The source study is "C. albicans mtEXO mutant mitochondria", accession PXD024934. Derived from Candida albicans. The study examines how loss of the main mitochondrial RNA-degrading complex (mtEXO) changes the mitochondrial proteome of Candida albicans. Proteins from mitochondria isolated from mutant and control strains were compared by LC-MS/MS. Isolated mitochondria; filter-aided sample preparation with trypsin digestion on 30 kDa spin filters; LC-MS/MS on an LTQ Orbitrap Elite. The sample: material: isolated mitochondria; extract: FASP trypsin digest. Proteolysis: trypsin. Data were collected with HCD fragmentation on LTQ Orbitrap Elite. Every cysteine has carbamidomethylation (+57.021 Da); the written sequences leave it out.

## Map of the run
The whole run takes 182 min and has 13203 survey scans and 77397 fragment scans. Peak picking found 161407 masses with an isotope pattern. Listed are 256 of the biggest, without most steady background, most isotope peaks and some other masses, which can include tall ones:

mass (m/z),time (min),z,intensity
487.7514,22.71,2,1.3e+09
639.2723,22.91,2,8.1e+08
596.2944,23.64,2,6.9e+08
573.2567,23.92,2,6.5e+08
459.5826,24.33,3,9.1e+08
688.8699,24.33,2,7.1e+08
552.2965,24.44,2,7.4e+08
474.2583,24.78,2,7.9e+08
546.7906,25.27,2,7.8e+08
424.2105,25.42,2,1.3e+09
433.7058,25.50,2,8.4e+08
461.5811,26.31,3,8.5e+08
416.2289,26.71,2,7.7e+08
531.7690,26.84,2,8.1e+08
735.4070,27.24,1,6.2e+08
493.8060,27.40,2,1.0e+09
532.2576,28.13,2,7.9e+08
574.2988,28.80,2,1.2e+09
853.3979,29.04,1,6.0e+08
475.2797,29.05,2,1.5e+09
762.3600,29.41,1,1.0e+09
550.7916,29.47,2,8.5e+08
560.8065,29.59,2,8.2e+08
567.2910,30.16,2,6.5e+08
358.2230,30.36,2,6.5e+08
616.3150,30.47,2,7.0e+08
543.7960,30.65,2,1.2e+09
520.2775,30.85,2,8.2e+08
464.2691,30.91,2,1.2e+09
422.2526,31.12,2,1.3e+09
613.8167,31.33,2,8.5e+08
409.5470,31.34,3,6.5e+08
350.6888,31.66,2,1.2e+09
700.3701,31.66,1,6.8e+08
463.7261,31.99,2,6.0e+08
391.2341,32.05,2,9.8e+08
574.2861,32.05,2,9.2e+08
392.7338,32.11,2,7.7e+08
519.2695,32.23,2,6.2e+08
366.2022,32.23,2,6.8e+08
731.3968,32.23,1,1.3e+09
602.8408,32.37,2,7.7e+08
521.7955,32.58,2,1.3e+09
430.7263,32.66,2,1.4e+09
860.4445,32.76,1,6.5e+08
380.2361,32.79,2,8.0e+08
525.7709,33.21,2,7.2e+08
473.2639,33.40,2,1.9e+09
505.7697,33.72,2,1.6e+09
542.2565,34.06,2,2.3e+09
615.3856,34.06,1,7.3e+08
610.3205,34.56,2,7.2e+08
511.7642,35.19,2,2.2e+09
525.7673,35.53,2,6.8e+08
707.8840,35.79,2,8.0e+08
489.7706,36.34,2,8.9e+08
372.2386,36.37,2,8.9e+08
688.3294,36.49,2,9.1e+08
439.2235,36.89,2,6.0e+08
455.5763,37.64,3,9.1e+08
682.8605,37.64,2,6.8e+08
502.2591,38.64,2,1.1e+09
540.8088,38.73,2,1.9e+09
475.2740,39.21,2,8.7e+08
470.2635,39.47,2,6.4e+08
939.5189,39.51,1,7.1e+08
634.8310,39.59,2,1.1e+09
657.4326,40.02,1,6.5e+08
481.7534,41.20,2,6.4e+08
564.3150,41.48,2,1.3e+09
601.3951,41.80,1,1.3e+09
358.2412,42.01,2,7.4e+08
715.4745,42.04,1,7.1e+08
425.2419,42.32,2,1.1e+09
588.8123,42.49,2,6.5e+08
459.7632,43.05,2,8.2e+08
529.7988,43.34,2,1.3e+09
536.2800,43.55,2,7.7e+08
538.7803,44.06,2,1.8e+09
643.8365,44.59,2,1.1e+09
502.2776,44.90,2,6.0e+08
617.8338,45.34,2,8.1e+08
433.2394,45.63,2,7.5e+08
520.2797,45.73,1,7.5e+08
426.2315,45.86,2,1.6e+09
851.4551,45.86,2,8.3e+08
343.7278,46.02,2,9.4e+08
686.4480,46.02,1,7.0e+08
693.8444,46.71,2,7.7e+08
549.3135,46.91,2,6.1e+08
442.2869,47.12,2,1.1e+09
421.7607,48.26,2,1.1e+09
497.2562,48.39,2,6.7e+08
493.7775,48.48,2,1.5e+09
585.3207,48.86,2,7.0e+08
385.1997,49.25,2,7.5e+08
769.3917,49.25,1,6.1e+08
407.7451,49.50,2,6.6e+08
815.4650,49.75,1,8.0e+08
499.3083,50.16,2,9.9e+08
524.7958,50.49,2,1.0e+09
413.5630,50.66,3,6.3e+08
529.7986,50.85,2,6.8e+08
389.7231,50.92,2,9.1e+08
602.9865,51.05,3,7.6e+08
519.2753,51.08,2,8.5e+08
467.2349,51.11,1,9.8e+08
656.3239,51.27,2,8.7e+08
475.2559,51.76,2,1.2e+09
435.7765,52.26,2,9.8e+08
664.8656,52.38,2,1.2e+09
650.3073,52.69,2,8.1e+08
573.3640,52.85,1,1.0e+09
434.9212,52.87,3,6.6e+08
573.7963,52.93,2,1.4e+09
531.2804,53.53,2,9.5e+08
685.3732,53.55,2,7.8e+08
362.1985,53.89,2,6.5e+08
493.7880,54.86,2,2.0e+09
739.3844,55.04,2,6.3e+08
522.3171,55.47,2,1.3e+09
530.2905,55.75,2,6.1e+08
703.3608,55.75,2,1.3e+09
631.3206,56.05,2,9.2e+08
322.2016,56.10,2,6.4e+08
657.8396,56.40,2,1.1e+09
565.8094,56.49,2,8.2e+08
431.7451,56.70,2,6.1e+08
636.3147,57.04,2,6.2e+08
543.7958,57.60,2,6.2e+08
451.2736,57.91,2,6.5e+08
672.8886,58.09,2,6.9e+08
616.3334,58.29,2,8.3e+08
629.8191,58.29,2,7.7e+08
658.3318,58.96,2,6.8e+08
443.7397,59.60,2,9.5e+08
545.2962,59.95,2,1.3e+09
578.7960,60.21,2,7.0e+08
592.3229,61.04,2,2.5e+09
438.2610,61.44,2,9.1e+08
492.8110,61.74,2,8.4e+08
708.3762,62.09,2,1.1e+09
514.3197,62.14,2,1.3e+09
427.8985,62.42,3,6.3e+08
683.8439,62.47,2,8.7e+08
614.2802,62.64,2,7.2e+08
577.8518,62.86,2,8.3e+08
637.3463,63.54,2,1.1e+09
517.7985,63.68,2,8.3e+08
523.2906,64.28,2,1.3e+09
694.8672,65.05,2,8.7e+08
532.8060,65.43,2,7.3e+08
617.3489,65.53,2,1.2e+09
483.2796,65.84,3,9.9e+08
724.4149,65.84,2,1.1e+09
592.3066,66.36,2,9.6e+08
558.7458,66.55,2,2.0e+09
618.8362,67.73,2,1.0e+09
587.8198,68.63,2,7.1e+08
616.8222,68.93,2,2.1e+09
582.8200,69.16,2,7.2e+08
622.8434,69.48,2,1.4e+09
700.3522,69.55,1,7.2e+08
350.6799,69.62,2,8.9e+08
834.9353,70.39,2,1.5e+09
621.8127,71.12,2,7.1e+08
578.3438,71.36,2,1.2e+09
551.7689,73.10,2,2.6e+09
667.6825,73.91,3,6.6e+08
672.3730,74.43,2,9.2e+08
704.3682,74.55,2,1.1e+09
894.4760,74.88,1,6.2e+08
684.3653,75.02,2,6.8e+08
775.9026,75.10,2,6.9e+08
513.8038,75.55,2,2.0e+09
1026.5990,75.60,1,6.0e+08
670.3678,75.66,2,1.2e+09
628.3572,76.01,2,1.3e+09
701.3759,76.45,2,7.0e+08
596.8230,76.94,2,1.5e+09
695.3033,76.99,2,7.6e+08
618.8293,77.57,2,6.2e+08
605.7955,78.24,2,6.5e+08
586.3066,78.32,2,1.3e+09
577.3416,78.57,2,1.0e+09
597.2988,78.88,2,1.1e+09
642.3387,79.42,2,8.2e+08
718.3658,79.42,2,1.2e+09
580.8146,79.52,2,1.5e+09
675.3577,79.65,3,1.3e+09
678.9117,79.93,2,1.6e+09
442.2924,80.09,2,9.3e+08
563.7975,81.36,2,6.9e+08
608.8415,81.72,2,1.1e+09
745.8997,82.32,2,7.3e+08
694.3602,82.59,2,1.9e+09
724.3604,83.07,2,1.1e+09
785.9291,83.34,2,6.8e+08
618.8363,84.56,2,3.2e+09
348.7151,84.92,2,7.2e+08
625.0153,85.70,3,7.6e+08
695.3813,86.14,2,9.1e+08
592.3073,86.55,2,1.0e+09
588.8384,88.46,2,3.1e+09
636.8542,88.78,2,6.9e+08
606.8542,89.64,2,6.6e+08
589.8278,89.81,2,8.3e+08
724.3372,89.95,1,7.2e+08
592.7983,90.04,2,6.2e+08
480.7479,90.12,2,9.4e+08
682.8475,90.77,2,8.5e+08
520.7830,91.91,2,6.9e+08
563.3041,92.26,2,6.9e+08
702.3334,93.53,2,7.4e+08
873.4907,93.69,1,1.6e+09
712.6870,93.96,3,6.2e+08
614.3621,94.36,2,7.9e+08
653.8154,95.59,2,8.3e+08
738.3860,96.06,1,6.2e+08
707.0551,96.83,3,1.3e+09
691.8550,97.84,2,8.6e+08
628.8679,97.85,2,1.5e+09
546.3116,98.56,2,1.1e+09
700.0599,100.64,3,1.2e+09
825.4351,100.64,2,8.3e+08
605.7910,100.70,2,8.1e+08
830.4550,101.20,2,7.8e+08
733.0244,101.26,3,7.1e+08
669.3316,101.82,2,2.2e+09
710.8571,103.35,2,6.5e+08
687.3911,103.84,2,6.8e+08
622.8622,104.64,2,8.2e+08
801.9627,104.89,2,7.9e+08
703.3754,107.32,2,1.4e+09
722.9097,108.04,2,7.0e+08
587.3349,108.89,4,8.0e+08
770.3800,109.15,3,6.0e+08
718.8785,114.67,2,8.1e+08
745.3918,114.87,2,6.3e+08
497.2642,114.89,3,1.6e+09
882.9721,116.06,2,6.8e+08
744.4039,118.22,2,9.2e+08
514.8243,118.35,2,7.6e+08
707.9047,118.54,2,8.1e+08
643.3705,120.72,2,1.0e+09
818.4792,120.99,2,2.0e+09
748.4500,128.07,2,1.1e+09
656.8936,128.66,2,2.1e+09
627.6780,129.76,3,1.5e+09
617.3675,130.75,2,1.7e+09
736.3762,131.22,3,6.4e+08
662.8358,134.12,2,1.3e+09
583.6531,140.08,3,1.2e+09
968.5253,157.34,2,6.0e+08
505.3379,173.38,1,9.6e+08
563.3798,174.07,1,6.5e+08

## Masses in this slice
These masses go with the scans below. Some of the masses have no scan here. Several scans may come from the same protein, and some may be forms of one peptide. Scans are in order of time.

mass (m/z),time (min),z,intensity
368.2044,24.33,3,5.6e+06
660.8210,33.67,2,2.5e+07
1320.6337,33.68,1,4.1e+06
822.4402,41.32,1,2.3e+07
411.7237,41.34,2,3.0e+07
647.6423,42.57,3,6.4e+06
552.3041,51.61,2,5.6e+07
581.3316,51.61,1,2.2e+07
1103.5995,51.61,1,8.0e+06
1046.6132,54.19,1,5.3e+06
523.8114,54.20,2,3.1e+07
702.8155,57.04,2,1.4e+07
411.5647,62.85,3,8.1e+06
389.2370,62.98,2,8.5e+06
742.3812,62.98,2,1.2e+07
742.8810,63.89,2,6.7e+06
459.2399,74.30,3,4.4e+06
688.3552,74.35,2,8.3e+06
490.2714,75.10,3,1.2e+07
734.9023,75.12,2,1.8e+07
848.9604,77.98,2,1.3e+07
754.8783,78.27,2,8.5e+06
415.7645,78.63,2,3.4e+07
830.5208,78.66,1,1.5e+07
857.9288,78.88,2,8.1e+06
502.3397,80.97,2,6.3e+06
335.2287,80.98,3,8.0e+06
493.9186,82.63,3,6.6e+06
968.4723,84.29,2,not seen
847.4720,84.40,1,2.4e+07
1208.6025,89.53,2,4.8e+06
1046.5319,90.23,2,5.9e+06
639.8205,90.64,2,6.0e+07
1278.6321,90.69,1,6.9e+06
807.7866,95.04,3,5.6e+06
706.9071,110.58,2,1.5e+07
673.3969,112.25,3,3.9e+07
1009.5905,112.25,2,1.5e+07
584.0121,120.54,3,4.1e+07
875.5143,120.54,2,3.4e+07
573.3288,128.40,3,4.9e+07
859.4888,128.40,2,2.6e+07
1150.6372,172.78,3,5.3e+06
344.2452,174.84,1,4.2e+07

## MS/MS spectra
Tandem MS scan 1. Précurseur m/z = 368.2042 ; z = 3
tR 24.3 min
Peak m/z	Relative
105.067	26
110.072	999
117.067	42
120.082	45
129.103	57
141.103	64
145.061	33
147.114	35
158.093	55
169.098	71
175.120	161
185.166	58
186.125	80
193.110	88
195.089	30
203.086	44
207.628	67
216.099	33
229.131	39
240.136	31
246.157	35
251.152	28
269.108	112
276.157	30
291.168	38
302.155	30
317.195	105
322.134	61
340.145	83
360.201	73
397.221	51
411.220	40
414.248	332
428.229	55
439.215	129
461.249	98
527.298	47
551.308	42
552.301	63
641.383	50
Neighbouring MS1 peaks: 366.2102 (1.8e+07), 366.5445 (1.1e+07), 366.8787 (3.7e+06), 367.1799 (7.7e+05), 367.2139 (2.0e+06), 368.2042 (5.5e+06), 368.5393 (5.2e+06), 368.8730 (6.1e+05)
Peak labels: 175.12 -> y1, 246.16 -> y2, 317.20 -> y3, 414.25 -> y4, 207.63 -> y4²⁺, 551.31 -> y5, 276.16 -> y5²⁺, 269.11 -> b2, 340.15 -> b3, 439.22 -> b4, 552.30 -> b5, 158.09 -> y1-NH3, 229.13 -> y2-NH3, 397.22 -> y4-NH3, 322.13 -> b3-H2O, 411.22 -> a4, 141.10 -> int. PA-CO, 169.10 -> int. PA, 203.09 -> int. MA, 240.14 -> int. PAA, 251.15 -> int. LH, 302.16 -> int. MAV, 110.07 -> imm. H
Hits:
* HMAVLHPAAR	99%
From: T-complex protein 1 subunit delta (CAALFM_C402780WA, A0A1D8PLN3)

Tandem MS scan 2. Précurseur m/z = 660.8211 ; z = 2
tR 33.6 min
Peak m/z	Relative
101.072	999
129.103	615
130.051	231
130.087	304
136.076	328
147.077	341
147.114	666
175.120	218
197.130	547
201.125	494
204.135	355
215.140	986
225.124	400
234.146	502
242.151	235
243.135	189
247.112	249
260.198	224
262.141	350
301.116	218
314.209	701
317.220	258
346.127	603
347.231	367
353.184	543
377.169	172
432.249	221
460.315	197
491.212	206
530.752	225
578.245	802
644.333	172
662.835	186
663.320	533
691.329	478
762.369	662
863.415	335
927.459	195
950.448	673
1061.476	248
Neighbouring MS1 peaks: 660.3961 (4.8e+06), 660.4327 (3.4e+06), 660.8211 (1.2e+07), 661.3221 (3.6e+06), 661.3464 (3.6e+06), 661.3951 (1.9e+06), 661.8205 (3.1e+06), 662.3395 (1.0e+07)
Peak labels: 147.11 -> y1, 262.14 -> y2, 377.17 -> y3, 491.21 -> y4, 578.25 -> y5, 691.33 -> y6, 762.37 -> y7, 863.42 -> y8, 950.45 -> y9, 243.14 -> b2, 129.10 -> y1-H2O, 130.09 -> y1-NH3, 1061.48 -> y10-NH3, 530.75 -> y10-H2O²⁺, 225.12 -> b2-H2O, 353.18 -> b3-H2O, 215.14 -> a2, 201.13 -> int. LS, 242.15 -> int. LQ, 101.07 -> imm. Q
Hits:
* ELQSTALSNDDK	99%
From: Coatomer subunit beta (SEC26, Q5A6M6)

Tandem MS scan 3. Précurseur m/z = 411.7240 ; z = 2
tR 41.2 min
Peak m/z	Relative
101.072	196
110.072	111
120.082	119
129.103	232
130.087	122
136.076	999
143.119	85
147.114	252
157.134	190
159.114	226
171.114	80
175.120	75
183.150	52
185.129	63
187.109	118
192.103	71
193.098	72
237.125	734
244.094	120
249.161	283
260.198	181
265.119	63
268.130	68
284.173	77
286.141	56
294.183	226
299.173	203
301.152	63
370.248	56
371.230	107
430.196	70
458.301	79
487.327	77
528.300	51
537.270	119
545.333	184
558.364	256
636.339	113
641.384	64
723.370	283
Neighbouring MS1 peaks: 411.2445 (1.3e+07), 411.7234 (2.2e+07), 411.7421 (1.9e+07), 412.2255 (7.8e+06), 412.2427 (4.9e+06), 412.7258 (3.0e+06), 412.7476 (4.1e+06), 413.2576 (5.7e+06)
Peak labels: 147.11 -> y1, 294.18 -> y2, 537.27 -> y4, 636.34 -> y5, 723.37 -> y6, 187.11 -> b2, 129.10 -> y1-H2O, 130.09 -> y1-NH3, 159.11 -> a2, 301.15 -> int. SVN, 430.20 -> int. SVNE, 120.08 -> imm. F
Hits:
* VSVNEFK	99%
From: Coatomer subunit beta (SEC26, Q5A6M6)

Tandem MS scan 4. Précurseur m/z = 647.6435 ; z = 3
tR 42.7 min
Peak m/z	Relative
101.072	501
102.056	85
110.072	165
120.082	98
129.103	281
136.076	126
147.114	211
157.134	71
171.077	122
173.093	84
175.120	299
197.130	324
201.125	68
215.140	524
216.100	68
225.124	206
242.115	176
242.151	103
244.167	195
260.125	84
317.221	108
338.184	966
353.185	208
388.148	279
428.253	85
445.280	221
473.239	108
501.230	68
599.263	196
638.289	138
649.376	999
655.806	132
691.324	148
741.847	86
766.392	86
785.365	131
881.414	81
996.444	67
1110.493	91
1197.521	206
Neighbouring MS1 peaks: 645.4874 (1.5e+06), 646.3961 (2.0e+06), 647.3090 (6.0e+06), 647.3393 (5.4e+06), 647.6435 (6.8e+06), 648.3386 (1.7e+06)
Peak labels: 175.12 -> y1, 338.18 -> y2, 638.29 -> y5, 766.39 -> y6, 881.41 -> y7, 996.44 -> y8, 1110.49 -> y9, 1197.52 -> y10, 599.26 -> y10²⁺, 655.81 -> y11²⁺, 691.32 -> y12²⁺, 741.85 -> y13²⁺, 785.37 -> y14²⁺, 225.12 -> b2-H2O, 353.19 -> b3-H2O, 102.06 -> a1, 215.14 -> a2, 173.09 -> int. TA, 201.13 -> int. LS, 216.10 -> int. QS, 242.12 -> int. STA-H2O, 242.15 -> int. LQ, 260.13 -> int. STA, 101.07 -> imm. Q, 136.08 -> imm. Y
Hits:
* ELQSTALSNDDKNADYR selected as M+1	99%
From: Coatomer subunit beta (SEC26, Q5A6M6)

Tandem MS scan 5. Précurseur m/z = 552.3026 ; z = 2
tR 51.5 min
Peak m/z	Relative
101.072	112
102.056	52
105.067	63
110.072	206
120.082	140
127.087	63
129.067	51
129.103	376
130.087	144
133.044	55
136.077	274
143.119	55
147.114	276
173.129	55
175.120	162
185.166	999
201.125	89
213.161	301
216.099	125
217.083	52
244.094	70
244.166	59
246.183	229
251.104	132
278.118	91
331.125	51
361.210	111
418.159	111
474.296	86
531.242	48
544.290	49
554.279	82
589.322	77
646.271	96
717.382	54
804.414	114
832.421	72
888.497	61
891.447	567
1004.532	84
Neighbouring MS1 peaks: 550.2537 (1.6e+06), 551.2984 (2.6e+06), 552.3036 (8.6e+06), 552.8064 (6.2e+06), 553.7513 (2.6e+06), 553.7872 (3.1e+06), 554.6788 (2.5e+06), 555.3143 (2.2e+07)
Peak labels: 147.11 -> y1, 246.18 -> y2, 361.21 -> y3, 474.30 -> y4, 589.32 -> y5, 717.38 -> y6, 804.41 -> y7, 891.45 -> y8, 1004.53 -> y9, 213.16 -> b2, 129.10 -> y1-H2O, 130.09 -> y1-NH3, 185.17 -> a2, 173.13 -> int. LS-CO, 201.13 -> int. LS, 216.10 -> int. SQ, 244.09 -> int. QD, 331.13 -> int. SQD, 418.16 -> int. SSQD, 101.07 -> imm. Q
Hits:
* VLSSQDLDVK	99%
From: Coatomer subunit beta (SEC26, Q5A6M6)

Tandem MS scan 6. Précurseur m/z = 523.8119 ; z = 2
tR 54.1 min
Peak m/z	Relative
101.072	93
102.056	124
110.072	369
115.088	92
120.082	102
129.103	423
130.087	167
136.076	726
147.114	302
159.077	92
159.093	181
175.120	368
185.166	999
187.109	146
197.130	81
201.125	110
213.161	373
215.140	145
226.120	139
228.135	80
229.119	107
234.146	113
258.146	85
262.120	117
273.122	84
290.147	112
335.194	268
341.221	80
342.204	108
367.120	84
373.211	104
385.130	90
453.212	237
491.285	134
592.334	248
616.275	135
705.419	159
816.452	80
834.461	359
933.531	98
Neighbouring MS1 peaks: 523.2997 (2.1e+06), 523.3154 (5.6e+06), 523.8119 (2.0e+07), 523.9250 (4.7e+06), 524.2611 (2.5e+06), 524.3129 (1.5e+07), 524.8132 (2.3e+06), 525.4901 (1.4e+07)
Peak labels: 147.11 -> y1, 234.15 -> y2, 335.19 -> y3, 491.29 -> y5, 592.33 -> y6, 705.42 -> y7, 834.46 -> y8, 933.53 -> y9, 213.16 -> b2, 342.20 -> b3, 129.10 -> y1-H2O, 130.09 -> y1-NH3, 816.45 -> y8-H2O, 185.17 -> a2, 159.08 -> int. TG, 197.13 -> int. IT-H2O, 201.13 -> int. VT, 215.14 -> int. IT, 229.12 -> int. VE, 258.15 -> int. TGV, 102.06 -> imm. E
Hits:
* IVEITGVTSK	99%
From: T-complex protein 1 subunit delta (CAALFM_C402780WA, A0A1D8PLN3)

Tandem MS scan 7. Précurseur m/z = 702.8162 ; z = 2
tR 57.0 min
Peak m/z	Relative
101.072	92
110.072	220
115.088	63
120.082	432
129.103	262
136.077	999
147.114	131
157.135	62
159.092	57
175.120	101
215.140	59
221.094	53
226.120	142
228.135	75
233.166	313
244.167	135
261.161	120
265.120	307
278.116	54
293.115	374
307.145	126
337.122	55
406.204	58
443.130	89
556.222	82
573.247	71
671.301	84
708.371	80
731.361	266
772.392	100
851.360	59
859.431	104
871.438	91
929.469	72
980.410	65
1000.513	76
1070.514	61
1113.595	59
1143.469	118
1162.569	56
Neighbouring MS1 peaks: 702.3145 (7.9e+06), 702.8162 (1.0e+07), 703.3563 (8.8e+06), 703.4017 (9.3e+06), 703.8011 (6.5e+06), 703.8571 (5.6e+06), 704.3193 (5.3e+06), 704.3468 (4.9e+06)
Peak labels: 147.11 -> y1, 307.15 -> y2, 851.36 -> y7, 980.41 -> y8, 1143.47 -> y9, 261.16 -> b2, 129.10 -> y1-H2O, 233.17 -> a2, 265.12 -> int. YE-CO, 293.12 -> int. YE, 120.08 -> imm. F, 136.08 -> imm. Y
Hits:
* FLYEENDSVCK selected as M+1	90%
From: Coatomer subunit beta (SEC26, Q5A6M6)

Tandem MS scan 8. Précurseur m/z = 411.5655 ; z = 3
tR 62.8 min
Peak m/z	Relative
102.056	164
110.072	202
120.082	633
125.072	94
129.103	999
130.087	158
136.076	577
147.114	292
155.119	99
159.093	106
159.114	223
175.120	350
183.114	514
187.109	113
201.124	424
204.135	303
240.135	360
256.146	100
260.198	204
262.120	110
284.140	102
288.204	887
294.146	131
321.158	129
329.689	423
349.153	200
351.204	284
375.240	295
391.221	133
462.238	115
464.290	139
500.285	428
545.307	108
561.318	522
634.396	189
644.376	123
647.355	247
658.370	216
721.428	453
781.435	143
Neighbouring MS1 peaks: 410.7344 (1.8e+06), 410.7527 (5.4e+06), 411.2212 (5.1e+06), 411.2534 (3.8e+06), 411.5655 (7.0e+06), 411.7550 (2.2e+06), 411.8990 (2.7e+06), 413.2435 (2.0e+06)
Peak labels: 175.12 -> y1, 288.20 -> y2, 500.29 -> y4, 647.36 -> y5, 102.06 -> a1, 201.12 -> a2, 120.08 -> imm. F
Hits:
* EVVEKFPDLR selected as M+1	70%
From: Coatomer subunit beta (SEC26, Q5A6M6), if the peptide is right

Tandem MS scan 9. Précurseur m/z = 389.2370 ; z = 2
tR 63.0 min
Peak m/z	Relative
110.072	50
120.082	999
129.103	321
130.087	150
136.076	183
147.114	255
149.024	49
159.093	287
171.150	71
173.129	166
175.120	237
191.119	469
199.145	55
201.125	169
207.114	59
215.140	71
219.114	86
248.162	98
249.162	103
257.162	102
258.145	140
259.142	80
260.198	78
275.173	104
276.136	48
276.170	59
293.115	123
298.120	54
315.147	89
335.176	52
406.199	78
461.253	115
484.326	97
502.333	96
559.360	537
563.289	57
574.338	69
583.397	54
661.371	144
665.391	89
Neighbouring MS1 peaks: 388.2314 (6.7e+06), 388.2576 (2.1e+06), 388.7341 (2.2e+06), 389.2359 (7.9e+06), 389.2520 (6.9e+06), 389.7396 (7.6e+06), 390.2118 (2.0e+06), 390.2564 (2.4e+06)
Peak labels: 175.12 -> y1, 276.17 -> y2, 502.33 -> y4, 559.36 -> y5, 219.11 -> b2, 276.14 -> b3, 259.14 -> y2-NH3, 484.33 -> y4-H2O, 191.12 -> a2, 215.14 -> int. IT, 120.08 -> imm. F
Hits:
* AFGLITR	35%
From: Pbp2p (PBP2, Q5A8H8), if the peptide is right

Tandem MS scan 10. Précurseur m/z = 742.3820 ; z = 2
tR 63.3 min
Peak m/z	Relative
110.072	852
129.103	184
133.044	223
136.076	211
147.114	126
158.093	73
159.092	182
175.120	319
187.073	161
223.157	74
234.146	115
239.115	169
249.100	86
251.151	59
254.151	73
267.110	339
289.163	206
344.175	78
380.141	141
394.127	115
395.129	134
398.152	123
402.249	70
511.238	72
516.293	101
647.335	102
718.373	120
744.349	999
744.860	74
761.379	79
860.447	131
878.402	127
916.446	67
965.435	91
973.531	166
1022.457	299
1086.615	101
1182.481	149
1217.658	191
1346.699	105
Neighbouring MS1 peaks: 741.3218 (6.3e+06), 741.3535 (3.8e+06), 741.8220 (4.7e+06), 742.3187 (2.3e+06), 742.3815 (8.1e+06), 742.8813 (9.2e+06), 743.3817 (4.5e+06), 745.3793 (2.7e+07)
Peak labels: 175.12 -> y1, 761.38 -> y6, 860.45 -> y7, 973.53 -> y8, 1086.62 -> y9, 1217.66 -> y10, 1346.70 -> y11, 267.11 -> b2, 398.15 -> b3, 511.24 -> b4, 158.09 -> y1-NH3, 744.35 -> y6-NH3, 249.10 -> b2-H2O, 380.14 -> b3-H2O, 239.12 -> a2, 110.07 -> imm. H, 133.04 -> imm. C(cam)
Hits:
* HEMILVCNAIQR	99%
From: Coatomer subunit beta (SEC26, Q5A6M6)

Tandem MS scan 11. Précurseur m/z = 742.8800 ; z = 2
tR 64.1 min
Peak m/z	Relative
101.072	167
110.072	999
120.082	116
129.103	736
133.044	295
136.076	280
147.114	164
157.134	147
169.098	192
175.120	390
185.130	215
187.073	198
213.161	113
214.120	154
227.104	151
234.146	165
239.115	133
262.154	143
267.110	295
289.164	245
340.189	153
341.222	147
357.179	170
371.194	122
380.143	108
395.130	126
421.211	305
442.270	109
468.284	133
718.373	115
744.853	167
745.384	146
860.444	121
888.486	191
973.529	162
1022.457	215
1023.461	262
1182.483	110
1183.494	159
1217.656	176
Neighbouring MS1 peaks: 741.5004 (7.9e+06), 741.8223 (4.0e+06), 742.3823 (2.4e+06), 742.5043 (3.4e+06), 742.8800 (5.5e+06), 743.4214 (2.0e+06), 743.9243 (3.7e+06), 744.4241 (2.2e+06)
Peak labels: 175.12 -> y1, 860.44 -> y7, 973.53 -> y8, 1217.66 -> y10, 267.11 -> b2, 380.14 -> b3-H2O, 239.12 -> a2, 101.07 -> imm. Q, 110.07 -> imm. H, 133.04 -> imm. C(cam)
Hits:
* HEMILVCNAIQR selected as M+1	70%
From: Coatomer subunit beta (SEC26, Q5A6M6), if the peptide is right

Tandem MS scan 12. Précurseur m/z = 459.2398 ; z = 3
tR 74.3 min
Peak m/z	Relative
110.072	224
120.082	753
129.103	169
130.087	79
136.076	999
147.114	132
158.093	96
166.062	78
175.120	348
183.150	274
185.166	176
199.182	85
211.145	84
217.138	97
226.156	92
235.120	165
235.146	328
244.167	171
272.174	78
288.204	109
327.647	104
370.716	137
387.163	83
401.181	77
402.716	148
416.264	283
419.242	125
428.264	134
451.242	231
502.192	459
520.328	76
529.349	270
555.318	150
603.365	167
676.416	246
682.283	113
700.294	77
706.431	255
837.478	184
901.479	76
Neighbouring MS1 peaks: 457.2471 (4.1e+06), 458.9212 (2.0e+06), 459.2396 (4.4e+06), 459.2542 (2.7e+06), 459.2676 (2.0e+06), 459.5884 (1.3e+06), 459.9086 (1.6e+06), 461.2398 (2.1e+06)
Peak labels: 175.12 -> y1, 288.20 -> y2, 416.26 -> y3, 529.35 -> y4, 676.42 -> y5, 387.16 -> b3, 502.19 -> b4, 700.29 -> b6, 158.09 -> y1-NH3, 682.28 -> b6-H2O, 120.08 -> imm. F
Hits:
* DRDDPTFIQLR	99%
From: Pbp2p (PBP2, Q5A8H8)

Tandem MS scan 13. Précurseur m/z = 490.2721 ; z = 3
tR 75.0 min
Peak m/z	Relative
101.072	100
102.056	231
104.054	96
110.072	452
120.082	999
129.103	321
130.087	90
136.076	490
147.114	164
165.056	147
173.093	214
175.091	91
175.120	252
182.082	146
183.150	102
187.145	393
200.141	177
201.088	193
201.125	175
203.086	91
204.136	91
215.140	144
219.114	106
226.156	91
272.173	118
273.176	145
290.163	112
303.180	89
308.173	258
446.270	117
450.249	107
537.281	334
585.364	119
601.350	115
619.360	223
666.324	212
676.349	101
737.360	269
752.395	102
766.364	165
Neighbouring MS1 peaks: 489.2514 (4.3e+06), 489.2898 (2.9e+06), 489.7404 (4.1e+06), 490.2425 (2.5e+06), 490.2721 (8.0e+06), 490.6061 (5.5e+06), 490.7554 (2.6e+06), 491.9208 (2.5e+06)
Peak labels: 175.12 -> y1, 303.18 -> y2, 450.25 -> y3, 537.28 -> y4, 666.32 -> y5, 737.36 -> y6, 308.17 -> b3, 619.36 -> b6, 290.16 -> b3-H2O, 601.35 -> b6-H2O, 173.09 -> int. AE-CO, 187.15 -> int. TL-CO, 201.09 -> int. AE, 215.14 -> int. TL, 101.07 -> imm. Q, 102.06 -> imm. E, 110.07 -> imm. H, 120.08 -> imm. F
Hits:
* GIHPTLIAESFQR	99%
From: T-complex protein 1 subunit delta (CAALFM_C402780WA, A0A1D8PLN3)

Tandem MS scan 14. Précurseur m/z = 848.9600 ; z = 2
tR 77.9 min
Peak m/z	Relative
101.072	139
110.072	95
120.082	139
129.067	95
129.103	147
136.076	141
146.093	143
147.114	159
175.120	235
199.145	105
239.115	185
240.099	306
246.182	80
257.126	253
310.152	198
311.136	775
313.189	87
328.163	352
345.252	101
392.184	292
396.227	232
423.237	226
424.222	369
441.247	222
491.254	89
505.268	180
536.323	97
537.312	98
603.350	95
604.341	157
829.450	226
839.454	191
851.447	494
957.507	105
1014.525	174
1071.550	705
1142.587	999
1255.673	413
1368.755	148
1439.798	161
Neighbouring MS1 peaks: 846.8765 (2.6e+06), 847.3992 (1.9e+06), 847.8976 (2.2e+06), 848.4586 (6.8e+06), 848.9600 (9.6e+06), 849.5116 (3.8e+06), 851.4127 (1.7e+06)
Peak labels: 175.12 -> y1, 603.35 -> y5, 829.45 -> y7, 957.51 -> y9, 1014.53 -> y10, 1071.55 -> y11, 1142.59 -> y12, 1255.67 -> y13, 1368.76 -> y14, 1439.80 -> y15, 257.13 -> b2, 328.16 -> b3, 441.25 -> b4, 239.12 -> b2-H2O, 240.10 -> b2-NH3, 310.15 -> b3-H2O, 311.14 -> b3-NH3, 423.24 -> b4-H2O, 424.22 -> b4-NH3, 536.32 -> b5-H2O, 537.31 -> b5-NH3, 101.07 -> a1, 839.45 -> p-H2O²⁺, 129.07 -> int. AG, 313.19 -> int. QAL
Hits:
* QQALIAGGGAPEIEVSR selected as M+1	99%
From: T-complex protein 1 subunit delta (CAALFM_C402780WA, A0A1D8PLN3)

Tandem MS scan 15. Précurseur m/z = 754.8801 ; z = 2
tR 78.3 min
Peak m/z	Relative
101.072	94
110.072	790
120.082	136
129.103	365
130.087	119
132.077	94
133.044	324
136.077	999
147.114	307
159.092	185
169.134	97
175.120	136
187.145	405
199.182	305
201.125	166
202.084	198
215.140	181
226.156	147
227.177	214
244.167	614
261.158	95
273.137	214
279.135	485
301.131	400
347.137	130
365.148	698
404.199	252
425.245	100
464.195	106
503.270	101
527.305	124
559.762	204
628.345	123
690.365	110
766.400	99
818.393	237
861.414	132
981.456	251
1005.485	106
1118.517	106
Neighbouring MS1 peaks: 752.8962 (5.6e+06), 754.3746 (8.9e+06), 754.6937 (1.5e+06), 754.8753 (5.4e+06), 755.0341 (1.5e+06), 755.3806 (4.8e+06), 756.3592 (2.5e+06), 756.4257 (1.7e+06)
Peak labels: 147.11 -> y1, 244.17 -> y2, 404.20 -> y3, 503.27 -> y4, 818.39 -> y6, 981.46 -> y7, 1118.52 -> y8, 559.76 -> y8²⁺, 227.18 -> b2, 527.31 -> b4, 690.37 -> b5, 1005.49 -> b7, 129.10 -> y1-H2O, 130.09 -> y1-NH3, 226.16 -> y2-H2O, 199.18 -> a2, 273.14 -> int. YH-CO, 301.13 -> int. YH, 464.20 -> int. YHY, 110.07 -> imm. H, 133.04 -> imm. C(cam), 136.08 -> imm. Y, 159.09 -> imm. W
Hits:
* LLYHYWEVCPK selected as M+1	99%
From: Coatomer subunit beta (SEC26, Q5A6M6)

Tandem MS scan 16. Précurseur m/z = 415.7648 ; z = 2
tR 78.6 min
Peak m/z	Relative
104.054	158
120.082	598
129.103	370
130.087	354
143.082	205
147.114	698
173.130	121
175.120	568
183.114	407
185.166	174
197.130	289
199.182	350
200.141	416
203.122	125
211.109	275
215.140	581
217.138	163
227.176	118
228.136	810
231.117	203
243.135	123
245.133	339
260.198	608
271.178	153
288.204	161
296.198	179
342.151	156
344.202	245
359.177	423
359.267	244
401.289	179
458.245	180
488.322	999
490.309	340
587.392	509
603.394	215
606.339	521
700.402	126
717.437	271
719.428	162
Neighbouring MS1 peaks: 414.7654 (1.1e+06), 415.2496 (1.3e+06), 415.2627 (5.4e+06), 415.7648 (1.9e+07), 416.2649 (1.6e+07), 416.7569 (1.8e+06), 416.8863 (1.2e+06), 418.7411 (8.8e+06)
Peak labels: 147.11 -> y1, 260.20 -> y2, 359.27 -> y3, 490.31 -> y4, 603.39 -> y5, 717.44 -> y6, 228.14 -> b2, 129.10 -> y1-H2O, 130.09 -> y1-NH3, 211.11 -> b2-NH3, 200.14 -> a2, 344.20 -> int. IMV, 359.18 -> int. NIM, 458.25 -> int. NIMV, 104.05 -> imm. M
Hits:
* LNIMVIK	99%
From: T-complex protein 1 subunit delta (CAALFM_C402780WA, A0A1D8PLN3)

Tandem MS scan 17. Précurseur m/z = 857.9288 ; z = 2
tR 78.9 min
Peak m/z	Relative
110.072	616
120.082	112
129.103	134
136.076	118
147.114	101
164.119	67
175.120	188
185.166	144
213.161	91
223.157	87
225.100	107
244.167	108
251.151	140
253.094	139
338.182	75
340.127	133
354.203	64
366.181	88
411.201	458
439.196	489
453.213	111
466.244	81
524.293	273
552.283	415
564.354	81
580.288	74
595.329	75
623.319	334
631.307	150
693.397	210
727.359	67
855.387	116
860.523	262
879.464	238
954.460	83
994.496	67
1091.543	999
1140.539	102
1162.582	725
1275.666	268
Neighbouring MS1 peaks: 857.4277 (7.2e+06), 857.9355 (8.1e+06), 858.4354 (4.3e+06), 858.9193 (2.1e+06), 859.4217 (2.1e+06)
Peak labels: 175.12 -> y1, 338.18 -> y2, 564.35 -> y4, 693.40 -> y5, 879.46 -> y7, 994.50 -> y8, 1091.54 -> y9, 1162.58 -> y10, 1275.67 -> y11, 439.20 -> b4, 552.28 -> b5, 623.32 -> b6, 411.20 -> a4, 223.16 -> int. HL-CO, 225.10 -> int. DH-CO, 251.15 -> int. HL, 253.09 -> int. DH, 340.13 -> int. SDH, 366.18 -> int. DHL, 453.21 -> int. SDHL, 110.07 -> imm. H, 136.08 -> imm. Y
Hits:
* VSDHLAPDADELIYR selected as M+1	99%
From: Coatomer subunit beta (SEC26, Q5A6M6)

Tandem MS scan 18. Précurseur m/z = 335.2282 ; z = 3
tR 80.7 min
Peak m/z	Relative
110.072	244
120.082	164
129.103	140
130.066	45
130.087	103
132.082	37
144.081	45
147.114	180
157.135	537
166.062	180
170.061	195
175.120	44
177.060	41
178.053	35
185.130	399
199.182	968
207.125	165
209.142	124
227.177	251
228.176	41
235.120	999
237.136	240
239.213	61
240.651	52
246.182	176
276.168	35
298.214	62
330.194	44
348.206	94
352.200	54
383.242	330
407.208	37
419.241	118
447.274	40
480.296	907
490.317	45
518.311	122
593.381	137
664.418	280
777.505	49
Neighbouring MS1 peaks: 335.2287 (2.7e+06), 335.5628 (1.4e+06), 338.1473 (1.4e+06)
Peak labels: 147.11 -> y1, 246.18 -> y2, 383.24 -> y3, 480.30 -> y4, 240.65 -> y4²⁺, 593.38 -> y5, 664.42 -> y6, 777.51 -> y7, 227.18 -> b2, 129.10 -> y1-H2O, 130.09 -> y1-NH3, 199.18 -> a2, 157.14 -> int. LA-CO, 185.13 -> int. LA, 207.13 -> int. PH-CO, 209.14 -> int. HV-CO, 235.12 -> int. PH, 237.14 -> int. HV, 298.21 -> int. ILA, 348.21 -> int. LPH, 419.24 -> int. ALPH, 447.27 -> int. LPHV, 110.07 -> imm. H
Hits:
* LILALPHVK	99%
From: Coatomer subunit beta (SEC26, Q5A6M6)

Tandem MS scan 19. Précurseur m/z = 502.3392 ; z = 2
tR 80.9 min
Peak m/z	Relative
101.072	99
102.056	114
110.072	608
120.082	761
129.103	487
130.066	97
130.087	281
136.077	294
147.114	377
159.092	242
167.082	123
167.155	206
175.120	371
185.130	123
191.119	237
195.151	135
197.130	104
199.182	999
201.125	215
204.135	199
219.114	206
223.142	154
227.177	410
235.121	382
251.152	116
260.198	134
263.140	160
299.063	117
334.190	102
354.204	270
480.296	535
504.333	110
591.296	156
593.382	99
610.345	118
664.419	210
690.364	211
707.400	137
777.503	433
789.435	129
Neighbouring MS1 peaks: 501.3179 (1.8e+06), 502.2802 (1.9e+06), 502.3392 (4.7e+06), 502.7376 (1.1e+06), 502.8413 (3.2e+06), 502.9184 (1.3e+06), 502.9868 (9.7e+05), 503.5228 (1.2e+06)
The same neutral mass as scan 18, in a different charge state and at about the same time. The peaks in common include that scan's b2, y1, y4, y5, y6 and y7.
Peak labels: 147.11 -> y1, 480.30 -> y4, 593.38 -> y5, 664.42 -> y6, 777.50 -> y7, 227.18 -> b2, 129.10 -> y1-H2O, 130.09 -> y1-NH3, 199.18 -> a2, 334.19 -> int. PHV, 110.07 -> imm. H
Hits:
* LILALPHVK	99%
From: Coatomer subunit beta (SEC26, Q5A6M6)

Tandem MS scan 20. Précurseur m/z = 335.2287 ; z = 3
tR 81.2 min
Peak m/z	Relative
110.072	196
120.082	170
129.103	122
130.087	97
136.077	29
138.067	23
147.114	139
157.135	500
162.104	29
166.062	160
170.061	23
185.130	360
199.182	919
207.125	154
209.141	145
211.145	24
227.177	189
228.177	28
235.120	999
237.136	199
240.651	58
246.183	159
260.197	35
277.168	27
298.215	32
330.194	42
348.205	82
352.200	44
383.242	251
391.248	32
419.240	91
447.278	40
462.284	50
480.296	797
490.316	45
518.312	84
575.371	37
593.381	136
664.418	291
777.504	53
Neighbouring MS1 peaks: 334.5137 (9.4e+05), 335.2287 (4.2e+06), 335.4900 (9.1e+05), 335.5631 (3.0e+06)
Same neutral mass as scan 19, at another charge and at about the same time. The peaks in common include scan 19's b2, y1, y4, y5, y6 and y7.
Peak labels: 147.11 -> y1, 246.18 -> y2, 383.24 -> y3, 480.30 -> y4, 240.65 -> y4²⁺, 593.38 -> y5, 664.42 -> y6, 777.50 -> y7, 227.18 -> b2, 129.10 -> y1-H2O, 130.09 -> y1-NH3, 462.28 -> y4-H2O, 199.18 -> a2, 157.14 -> int. LA-CO, 185.13 -> int. LA, 207.13 -> int. PH-CO, 209.14 -> int. HV-CO, 211.15 -> int. LP, 235.12 -> int. PH, 237.14 -> int. HV, 298.22 -> int. ILA, 348.21 -> int. LPH, 419.24 -> int. ALPH, 447.28 -> int. LPHV, 110.07 -> imm. H
Hits:
* LILALPHVK	99%
From: Coatomer subunit beta (SEC26, Q5A6M6)

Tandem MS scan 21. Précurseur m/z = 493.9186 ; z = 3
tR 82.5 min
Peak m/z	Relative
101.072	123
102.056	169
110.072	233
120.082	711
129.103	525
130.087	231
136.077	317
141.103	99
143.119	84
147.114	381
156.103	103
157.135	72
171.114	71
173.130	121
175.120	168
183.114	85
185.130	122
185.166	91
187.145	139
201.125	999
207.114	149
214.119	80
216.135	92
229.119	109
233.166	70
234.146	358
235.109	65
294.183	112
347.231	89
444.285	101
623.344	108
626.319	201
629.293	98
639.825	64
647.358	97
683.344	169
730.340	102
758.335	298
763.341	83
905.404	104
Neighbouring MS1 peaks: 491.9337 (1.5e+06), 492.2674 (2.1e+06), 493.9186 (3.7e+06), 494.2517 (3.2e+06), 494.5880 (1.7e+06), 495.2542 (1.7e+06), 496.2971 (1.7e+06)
Peak labels: 147.11 -> y1, 234.15 -> y2, 347.23 -> y3, 623.34 -> y5, 626.32 -> y10²⁺, 229.12 -> b2, 629.29 -> b5, 758.34 -> b6, 129.10 -> y1-H2O, 130.09 -> y1-NH3, 216.14 -> y2-H2O, 201.13 -> a2, 730.34 -> a6, 102.06 -> imm. E, 120.08 -> imm. F
Hits:
* DIERDEVEFLSK	99%
From: T-complex protein 1 subunit delta (CAALFM_C402780WA, A0A1D8PLN3)

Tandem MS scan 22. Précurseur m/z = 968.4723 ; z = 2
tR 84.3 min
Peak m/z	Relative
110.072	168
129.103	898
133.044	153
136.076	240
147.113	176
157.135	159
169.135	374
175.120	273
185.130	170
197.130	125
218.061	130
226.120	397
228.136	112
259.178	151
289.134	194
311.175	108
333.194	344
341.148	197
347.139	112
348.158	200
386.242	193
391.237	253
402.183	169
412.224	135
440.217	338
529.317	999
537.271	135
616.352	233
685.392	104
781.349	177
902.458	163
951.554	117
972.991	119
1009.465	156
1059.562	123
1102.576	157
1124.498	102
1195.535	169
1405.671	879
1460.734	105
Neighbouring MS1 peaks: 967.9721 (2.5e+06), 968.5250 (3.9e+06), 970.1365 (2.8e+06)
Peak labels: 175.12 -> y1, 781.35 -> y6, 1009.47 -> y8, 1124.50 -> y9, 1195.54 -> y10, 1405.67 -> y12, 185.13 -> b2, 402.18 -> b4, 157.14 -> a2, 133.04 -> imm. C(cam)
Hits:
* AIGCKPIADIDNFTEDR selected as M+1	99%
From: T-complex protein 1 subunit delta (CAALFM_C402780WA, A0A1D8PLN3)

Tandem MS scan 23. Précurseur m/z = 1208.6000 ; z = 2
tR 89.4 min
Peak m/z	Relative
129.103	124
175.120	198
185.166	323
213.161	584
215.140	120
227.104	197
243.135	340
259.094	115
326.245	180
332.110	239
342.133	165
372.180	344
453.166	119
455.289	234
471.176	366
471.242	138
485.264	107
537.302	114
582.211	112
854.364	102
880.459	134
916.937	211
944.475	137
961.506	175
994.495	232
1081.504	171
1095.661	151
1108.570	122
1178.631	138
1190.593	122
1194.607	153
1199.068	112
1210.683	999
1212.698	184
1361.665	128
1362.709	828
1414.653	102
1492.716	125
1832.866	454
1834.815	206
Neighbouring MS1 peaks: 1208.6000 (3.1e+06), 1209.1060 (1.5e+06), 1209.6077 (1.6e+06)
Peak labels: 537.30 -> y4, 880.46 -> y7, 994.50 -> y8, 1194.61 -> y10, 1362.71 -> y12, 1832.87 -> y16, 916.94 -> y16²⁺, 213.16 -> b2, 326.25 -> b3, 455.29 -> b4, 129.10 -> y1-H2O, 185.17 -> a2, 342.13 -> int. PED, 372.18 -> int. LEE, 471.18 -> int. EPED, 485.26 -> int. ILEE
Hits:
* VILEEPEDEPASINSQQYNLK	90%
From: Pbp2p (PBP2, Q5A8H8)

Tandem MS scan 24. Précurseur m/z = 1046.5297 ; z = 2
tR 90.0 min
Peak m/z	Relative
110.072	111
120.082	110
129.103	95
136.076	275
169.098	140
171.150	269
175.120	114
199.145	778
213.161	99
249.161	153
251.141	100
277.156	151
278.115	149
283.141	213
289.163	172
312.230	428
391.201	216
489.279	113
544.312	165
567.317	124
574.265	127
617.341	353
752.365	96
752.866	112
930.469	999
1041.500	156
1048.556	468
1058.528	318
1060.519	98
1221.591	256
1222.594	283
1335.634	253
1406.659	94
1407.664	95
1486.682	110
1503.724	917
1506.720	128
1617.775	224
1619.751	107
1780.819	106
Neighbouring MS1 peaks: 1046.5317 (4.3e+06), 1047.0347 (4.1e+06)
Peak labels: 175.12 -> y1, 289.16 -> y3, 489.28 -> y5, 617.34 -> y6, 930.47 -> y9, 1058.53 -> y10, 1221.59 -> y11, 1335.63 -> y12, 1406.66 -> y13, 1503.72 -> y14, 752.37 -> y14²⁺, 1617.78 -> y15, 1780.82 -> y16, 199.15 -> b2, 312.23 -> b3, 1041.50 -> y10-NH3, 171.15 -> a2, 169.10 -> int. PA, 213.16 -> int. VL, 249.16 -> int. LY-CO, 277.16 -> int. LY, 278.12 -> int. YN, 283.14 -> int. NPA, 391.20 -> int. LYN, 574.27 -> int. PANYQ, 136.08 -> imm. Y, 752.87 -> y14²⁺ 13C, 1222.59 -> y11 13C, 1407.66 -> y13 13C
Hits:
* VVLYNPANYQPTDQSLGGR	99%
From: Pbp2p (PBP2, Q5A8H8)

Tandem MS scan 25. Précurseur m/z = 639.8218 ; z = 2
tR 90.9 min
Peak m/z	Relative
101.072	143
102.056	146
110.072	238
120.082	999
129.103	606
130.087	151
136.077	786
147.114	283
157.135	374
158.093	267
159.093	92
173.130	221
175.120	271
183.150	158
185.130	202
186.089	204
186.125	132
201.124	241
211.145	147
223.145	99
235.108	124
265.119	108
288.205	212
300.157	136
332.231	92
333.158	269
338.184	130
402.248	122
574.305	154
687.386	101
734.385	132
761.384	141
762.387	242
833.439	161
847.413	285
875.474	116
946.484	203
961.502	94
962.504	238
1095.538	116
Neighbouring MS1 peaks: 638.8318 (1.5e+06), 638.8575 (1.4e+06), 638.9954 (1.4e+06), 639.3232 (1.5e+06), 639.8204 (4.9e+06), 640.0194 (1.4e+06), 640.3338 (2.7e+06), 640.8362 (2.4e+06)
Peak labels: 175.12 -> y1, 402.25 -> y3, 687.39 -> y6, 847.41 -> y7, 946.48 -> y8, 186.09 -> b2, 333.16 -> b3, 158.09 -> a2, 120.08 -> imm. F
Hits:
* NAFVCLGDLNR	99%
From: Coatomer subunit beta (SEC26, Q5A6M6)

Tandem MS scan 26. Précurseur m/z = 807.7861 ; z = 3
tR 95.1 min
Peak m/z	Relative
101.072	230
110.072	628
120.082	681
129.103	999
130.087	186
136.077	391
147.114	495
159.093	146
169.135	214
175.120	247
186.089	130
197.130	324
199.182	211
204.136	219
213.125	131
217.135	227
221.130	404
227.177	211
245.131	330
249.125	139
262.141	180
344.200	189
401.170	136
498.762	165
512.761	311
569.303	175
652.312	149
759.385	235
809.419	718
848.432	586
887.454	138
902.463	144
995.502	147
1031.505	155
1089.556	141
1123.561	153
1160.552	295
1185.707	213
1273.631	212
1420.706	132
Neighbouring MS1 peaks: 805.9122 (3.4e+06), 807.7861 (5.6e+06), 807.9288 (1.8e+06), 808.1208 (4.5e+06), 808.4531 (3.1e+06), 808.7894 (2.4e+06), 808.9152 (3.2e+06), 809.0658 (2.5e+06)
Peak labels: 147.11 -> y1, 887.45 -> b9, 512.76 -> b10²⁺, 569.30 -> b11²⁺, 129.10 -> y1-H2O, 130.09 -> y1-NH3, 101.07 -> imm. Q, 110.07 -> imm. H
Hits:
* KVGGTIDDTHLVN(+0.98)GIVLTQNVVK	45%
* KVGGTIDDTHLVNGIVLTQN(+0.98)VVK	5%
Positional isomers that this scan does not fully resolve.
From: T-complex protein 1 subunit delta (CAALFM_C402780WA, A0A1D8PLN3), if the peptide is right

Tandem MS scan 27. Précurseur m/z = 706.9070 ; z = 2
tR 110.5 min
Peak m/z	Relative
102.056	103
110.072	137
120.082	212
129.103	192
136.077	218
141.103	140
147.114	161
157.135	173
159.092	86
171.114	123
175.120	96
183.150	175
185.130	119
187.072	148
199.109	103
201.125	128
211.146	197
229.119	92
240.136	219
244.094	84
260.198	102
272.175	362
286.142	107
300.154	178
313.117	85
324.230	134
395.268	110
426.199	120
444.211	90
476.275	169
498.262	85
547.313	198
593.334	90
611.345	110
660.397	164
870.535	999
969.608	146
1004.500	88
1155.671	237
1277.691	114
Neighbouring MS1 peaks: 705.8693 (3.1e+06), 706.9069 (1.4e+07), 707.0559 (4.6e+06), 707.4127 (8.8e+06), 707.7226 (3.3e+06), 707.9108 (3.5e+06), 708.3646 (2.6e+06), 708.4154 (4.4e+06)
Peak labels: 147.11 -> y1, 260.20 -> y2, 476.28 -> y4, 547.31 -> y5, 660.40 -> y6, 870.54 -> y8, 969.61 -> y9, 1155.67 -> y11, 444.21 -> b5, 129.10 -> y1-H2O, 240.14 -> b3-H2O, 426.20 -> b5-H2O, 286.14 -> int. GEV, 324.23 -> int. PII, 395.27 -> int. PIIA, 611.35 -> int. PIIASE, 102.06 -> imm. E
Hits:
* GSIGEVPIIASELK	99%
From: Coatomer subunit beta (SEC26, Q5A6M6)

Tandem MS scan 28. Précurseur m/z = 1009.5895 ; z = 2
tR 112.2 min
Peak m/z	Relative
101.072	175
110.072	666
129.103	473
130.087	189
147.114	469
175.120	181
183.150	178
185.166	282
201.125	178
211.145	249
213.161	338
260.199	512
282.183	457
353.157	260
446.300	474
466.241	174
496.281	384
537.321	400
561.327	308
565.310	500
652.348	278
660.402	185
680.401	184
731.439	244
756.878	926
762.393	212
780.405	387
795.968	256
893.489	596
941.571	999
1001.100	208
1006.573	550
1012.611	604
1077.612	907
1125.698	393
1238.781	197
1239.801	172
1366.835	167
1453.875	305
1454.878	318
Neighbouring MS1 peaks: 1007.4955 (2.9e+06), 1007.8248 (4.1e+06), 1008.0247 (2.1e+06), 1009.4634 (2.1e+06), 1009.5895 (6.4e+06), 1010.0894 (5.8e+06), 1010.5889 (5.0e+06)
Peak labels: 147.11 -> y1, 260.20 -> y2, 446.30 -> y4, 561.33 -> y5, 660.40 -> y6, 731.44 -> y7, 941.57 -> y9, 1012.61 -> y10, 1125.70 -> y11, 1238.78 -> y12, 1366.84 -> y13, 1453.88 -> y14, 795.97 -> y15²⁺, 213.16 -> b2, 565.31 -> b5, 652.35 -> b6, 780.41 -> b7, 893.49 -> b8, 1006.57 -> b9, 1077.61 -> b10, 129.10 -> y1-H2O, 130.09 -> y1-NH3, 282.18 -> b3-H2O, 762.39 -> b7-H2O, 185.17 -> a2, 537.32 -> a5, 183.15 -> int. PL-CO, 211.15 -> int. PL, 353.16 -> int. SQH, 466.24 -> int. HSQL, 496.28 -> int. PLAVD, 101.07 -> imm. Q, 110.07 -> imm. H, 1454.88 -> y14 13C
Hits:
* IVSQHSQLLAPLAVDSVLK	99%
From: T-complex protein 1 subunit delta (CAALFM_C402780WA, A0A1D8PLN3)

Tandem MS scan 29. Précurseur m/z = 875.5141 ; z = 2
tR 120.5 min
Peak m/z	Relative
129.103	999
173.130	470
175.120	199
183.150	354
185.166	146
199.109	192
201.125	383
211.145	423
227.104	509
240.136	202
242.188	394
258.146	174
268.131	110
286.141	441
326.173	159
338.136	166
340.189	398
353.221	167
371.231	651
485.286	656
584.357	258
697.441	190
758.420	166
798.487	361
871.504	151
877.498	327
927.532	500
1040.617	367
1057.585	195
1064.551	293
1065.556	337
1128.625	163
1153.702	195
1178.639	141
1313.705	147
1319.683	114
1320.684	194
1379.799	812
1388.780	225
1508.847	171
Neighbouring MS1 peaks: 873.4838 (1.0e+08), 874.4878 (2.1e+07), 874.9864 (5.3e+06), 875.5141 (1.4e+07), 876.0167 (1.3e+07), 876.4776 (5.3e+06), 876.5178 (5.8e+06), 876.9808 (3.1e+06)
Peak labels: 175.12 -> y1, 485.29 -> y4, 584.36 -> y5, 697.44 -> y6, 798.49 -> y7, 927.53 -> y8, 1040.62 -> y9, 1153.70 -> y10, 1379.80 -> y12, 1508.85 -> y13, 242.19 -> b2, 371.23 -> b3, 353.22 -> b3-H2O
Hits:
* LKEPELLETLVPNVR	99%
From: Coatomer subunit beta (SEC26, Q5A6M6)
Probable second peptide in the scan: IPEVNAAWLGEQGVIR, charge 2, m/z 876.48; its peaks: 211.15 -> b2, 340.19 -> b3, 758.42 -> y7, 871.50 -> y8, 1057.59 -> y9, 1128.63 -> y10, 1313.71 -> y12

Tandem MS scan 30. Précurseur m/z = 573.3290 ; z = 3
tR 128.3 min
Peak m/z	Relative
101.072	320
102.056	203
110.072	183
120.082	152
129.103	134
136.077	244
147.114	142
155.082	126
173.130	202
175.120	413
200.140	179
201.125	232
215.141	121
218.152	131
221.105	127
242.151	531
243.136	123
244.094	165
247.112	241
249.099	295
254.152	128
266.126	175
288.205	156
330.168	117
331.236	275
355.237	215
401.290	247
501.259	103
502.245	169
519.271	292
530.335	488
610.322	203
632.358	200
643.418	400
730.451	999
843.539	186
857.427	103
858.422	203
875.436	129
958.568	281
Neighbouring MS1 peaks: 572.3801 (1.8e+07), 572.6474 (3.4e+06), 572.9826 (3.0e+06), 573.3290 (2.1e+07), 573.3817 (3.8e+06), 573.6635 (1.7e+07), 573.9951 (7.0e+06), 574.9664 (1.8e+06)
Peak labels: 175.12 -> y1, 288.21 -> y2, 401.29 -> y3, 530.34 -> y4, 643.42 -> y5, 730.45 -> y6, 843.54 -> y7, 958.57 -> y8, 266.13 -> b2, 519.27 -> b5, 632.36 -> b6, 875.44 -> b8, 249.10 -> b2-NH3, 501.26 -> b5-H2O, 502.25 -> b5-NH3, 857.43 -> b8-H2O, 858.42 -> b8-NH3, 101.07 -> a1, 155.08 -> int. PG, 173.13 -> int. LS-CO, 201.13 -> int. LS, 215.14 -> int. LE-CO, 242.15 -> int. LQ, 243.14 -> int. LE, 244.09 -> int. QD, 254.15 -> int. PGV, 330.17 -> int. SLE, 610.32 -> int. PGVLQD, 102.06 -> imm. E, 110.07 -> imm. H
Hits:
* QHPGVLQDLSLEILR	99%
From: Coatomer subunit beta (SEC26, Q5A6M6)

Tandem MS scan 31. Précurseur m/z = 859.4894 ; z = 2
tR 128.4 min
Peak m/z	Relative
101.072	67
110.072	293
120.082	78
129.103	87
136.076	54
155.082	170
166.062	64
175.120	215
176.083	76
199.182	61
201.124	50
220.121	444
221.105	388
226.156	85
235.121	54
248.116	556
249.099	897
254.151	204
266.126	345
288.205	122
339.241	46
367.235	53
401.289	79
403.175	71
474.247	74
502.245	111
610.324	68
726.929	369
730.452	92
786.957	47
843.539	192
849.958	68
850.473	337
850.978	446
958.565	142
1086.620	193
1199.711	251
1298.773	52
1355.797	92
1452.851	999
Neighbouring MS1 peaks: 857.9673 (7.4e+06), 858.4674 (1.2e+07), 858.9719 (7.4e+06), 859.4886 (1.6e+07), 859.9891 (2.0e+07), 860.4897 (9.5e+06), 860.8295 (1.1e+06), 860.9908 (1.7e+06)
Same neutral mass as scan 30, at another charge and at about the same time. Shared peaks include scan 30's b2, y1, y2, y3, y6, y7 and y8.
Peak labels: 175.12 -> y1, 288.21 -> y2, 401.29 -> y3, 730.45 -> y6, 843.54 -> y7, 958.57 -> y8, 1086.62 -> y9, 1199.71 -> y10, 1298.77 -> y11, 1355.80 -> y12, 1452.85 -> y13, 726.93 -> y13²⁺, 266.13 -> b2, 248.12 -> b2-H2O, 249.10 -> b2-NH3, 403.18 -> b4-NH3, 502.25 -> b5-NH3, 101.07 -> a1, 850.98 -> p-NH3²⁺, 155.08 -> int. PG, 201.12 -> int. LS, 235.12 -> int. HP, 254.15 -> int. PGV, 367.24 -> int. PGVL, 610.32 -> int. PGVLQD, 110.07 -> imm. H
Hits:
* QHPGVLQDLSLEILR	99%
From: Coatomer subunit beta (SEC26, Q5A6M6)

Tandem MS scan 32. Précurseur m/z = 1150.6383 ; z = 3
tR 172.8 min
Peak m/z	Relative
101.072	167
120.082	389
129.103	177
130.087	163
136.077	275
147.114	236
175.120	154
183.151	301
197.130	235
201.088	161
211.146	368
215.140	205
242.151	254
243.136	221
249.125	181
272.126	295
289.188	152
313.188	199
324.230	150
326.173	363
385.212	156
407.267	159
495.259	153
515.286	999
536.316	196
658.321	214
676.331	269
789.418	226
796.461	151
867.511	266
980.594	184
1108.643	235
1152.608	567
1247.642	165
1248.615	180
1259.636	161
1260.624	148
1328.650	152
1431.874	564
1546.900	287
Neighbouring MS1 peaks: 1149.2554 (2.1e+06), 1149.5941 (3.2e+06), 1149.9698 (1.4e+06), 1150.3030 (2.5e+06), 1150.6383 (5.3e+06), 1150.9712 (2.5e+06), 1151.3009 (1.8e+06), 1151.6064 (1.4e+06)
Peak labels: 147.11 -> y1, 407.27 -> y3, 536.32 -> y4, 796.46 -> y6, 867.51 -> y7, 980.59 -> y8, 1108.64 -> y9, 1431.87 -> y12, 1546.90 -> y13, 201.09 -> b2, 272.13 -> b3, 385.21 -> b4, 676.33 -> b6, 789.42 -> b7, 1259.64 -> b11, 129.10 -> y1-H2O, 130.09 -> y1-NH3, 495.26 -> b5-H2O, 658.32 -> b6-H2O, 1328.65 -> b12-H2O, 183.15 -> int. PL-CO, 197.13 -> int. TL-H2O, 211.15 -> int. PL, 215.14 -> int. TL, 242.15 -> int. LQ, 243.14 -> int. IE, 313.19 -> int. ALQ, 324.23 -> int. PLI, 326.17 -> int. LDP, 101.07 -> imm. Q, 120.08 -> imm. F, 136.08 -> imm. Y
Hits:
* EAALQYIQDNISVIETLDPLIQLAFIEFIK selected as M+2	98%
From: Coatomer subunit beta (SEC26, Q5A6M6)

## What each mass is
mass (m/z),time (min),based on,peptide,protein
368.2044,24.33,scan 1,HMAVLHPAAR,T-complex protein 1 subunit delta (A0A1D8PLN3)
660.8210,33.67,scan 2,ELQSTALSNDDK,SEC26
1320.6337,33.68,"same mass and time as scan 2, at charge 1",ELQSTALSNDDK,SEC26
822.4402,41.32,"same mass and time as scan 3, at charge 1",VSVNEFK,SEC26
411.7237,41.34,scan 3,VSVNEFK,SEC26
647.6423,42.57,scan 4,ELQSTALSNDDKNADYR selected as M+1,SEC26
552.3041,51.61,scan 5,VLSSQDLDVK,SEC26
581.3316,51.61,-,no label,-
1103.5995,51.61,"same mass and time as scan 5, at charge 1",VLSSQDLDVK,SEC26
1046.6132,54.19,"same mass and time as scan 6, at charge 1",IVEITGVTSK,T-complex protein 1 subunit delta (A0A1D8PLN3)
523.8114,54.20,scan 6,IVEITGVTSK,T-complex protein 1 subunit delta (A0A1D8PLN3)
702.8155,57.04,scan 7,FLYEENDSVCK selected as M+1,SEC26
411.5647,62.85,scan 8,EVVEKFPDLR selected as M+1 (uncertain),"SEC26, if the peptide is right"
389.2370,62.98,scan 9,AFGLITR (only a guess),"PBP2, if the peptide is right"
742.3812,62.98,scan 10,HEMILVCNAIQR,SEC26
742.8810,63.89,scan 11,HEMILVCNAIQR selected as M+1 (uncertain),"SEC26, if the peptide is right"
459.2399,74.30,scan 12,DRDDPTFIQLR,PBP2
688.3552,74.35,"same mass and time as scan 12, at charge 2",DRDDPTFIQLR,PBP2
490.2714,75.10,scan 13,GIHPTLIAESFQR,T-complex protein 1 subunit delta (A0A1D8PLN3)
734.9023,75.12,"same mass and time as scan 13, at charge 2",GIHPTLIAESFQR,T-complex protein 1 subunit delta (A0A1D8PLN3)
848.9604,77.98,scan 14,QQALIAGGGAPEIEVSR selected as M+1,T-complex protein 1 subunit delta (A0A1D8PLN3)
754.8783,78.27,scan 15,LLYHYWEVCPK selected as M+1,SEC26
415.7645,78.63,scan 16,LNIMVIK,T-complex protein 1 subunit delta (A0A1D8PLN3)
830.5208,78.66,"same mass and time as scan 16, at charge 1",LNIMVIK,T-complex protein 1 subunit delta (A0A1D8PLN3)
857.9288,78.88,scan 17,VSDHLAPDADELIYR selected as M+1,SEC26
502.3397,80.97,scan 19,LILALPHVK,SEC26
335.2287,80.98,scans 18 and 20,LILALPHVK,SEC26
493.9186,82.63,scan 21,DIERDEVEFLSK,T-complex protein 1 subunit delta (A0A1D8PLN3)
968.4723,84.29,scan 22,AIGCKPIADIDNFTEDR selected as M+1,T-complex protein 1 subunit delta (A0A1D8PLN3)
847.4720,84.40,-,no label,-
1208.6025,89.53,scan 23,VILEEPEDEPASINSQQYNLK,PBP2
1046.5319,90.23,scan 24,VVLYNPANYQPTDQSLGGR,PBP2
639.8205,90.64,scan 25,NAFVCLGDLNR,SEC26
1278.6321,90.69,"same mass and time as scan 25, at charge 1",NAFVCLGDLNR,SEC26
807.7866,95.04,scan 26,KVGGTIDDTHLVN(+0.98)GIVLTQNVVK (only a guess),"T-complex protein 1 subunit delta (A0A1D8PLN3), if the peptide is right"
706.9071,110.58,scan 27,GSIGEVPIIASELK,SEC26
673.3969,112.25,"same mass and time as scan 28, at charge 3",IVSQHSQLLAPLAVDSVLK,T-complex protein 1 subunit delta (A0A1D8PLN3)
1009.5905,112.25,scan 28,IVSQHSQLLAPLAVDSVLK,T-complex protein 1 subunit delta (A0A1D8PLN3)
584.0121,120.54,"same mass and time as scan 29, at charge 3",LKEPELLETLVPNVR,SEC26
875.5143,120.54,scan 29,LKEPELLETLVPNVR,SEC26
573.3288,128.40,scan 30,QHPGVLQDLSLEILR,SEC26
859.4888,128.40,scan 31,QHPGVLQDLSLEILR,SEC26
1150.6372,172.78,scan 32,EAALQYIQDNISVIETLDPLIQLAFIEFIK selected as M+2,SEC26
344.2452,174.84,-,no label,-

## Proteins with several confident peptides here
- Scans 1, 6, 13, 14, 16, 21, 22 and 28: 8 peptides of T-complex protein 1 subunit delta (CAALFM_C402780WA, A0A1D8PLN3). These scans cover residues 72-81, 119-131, 167-185, 324-359, 376-385 and 423-439 of its 544 residues. Scan 26 may belong here too.
- Scans 2, 3, 4, 5, 7, 10, 15, 17, 18, 19, 20, 25, 27, 29, 30, 31 and 32: 14 peptides of Coatomer subunit beta (SEC26, Q5A6M6). These scans cover residues 18-24, 74-84, 93-104, 124-138, 162-187, 189-229, 308-332, 358-374, 436-444 and 475-488 of its 952 residues. Scans 8 and 11 may belong here too.
- Scans 12, 23 and 24: 3 peptides of Pbp2p (PBP2, Q5A8H8). These scans cover residues 153-163, 226-246 and 323-341 of its 529 residues. Scan 9 may belong here too.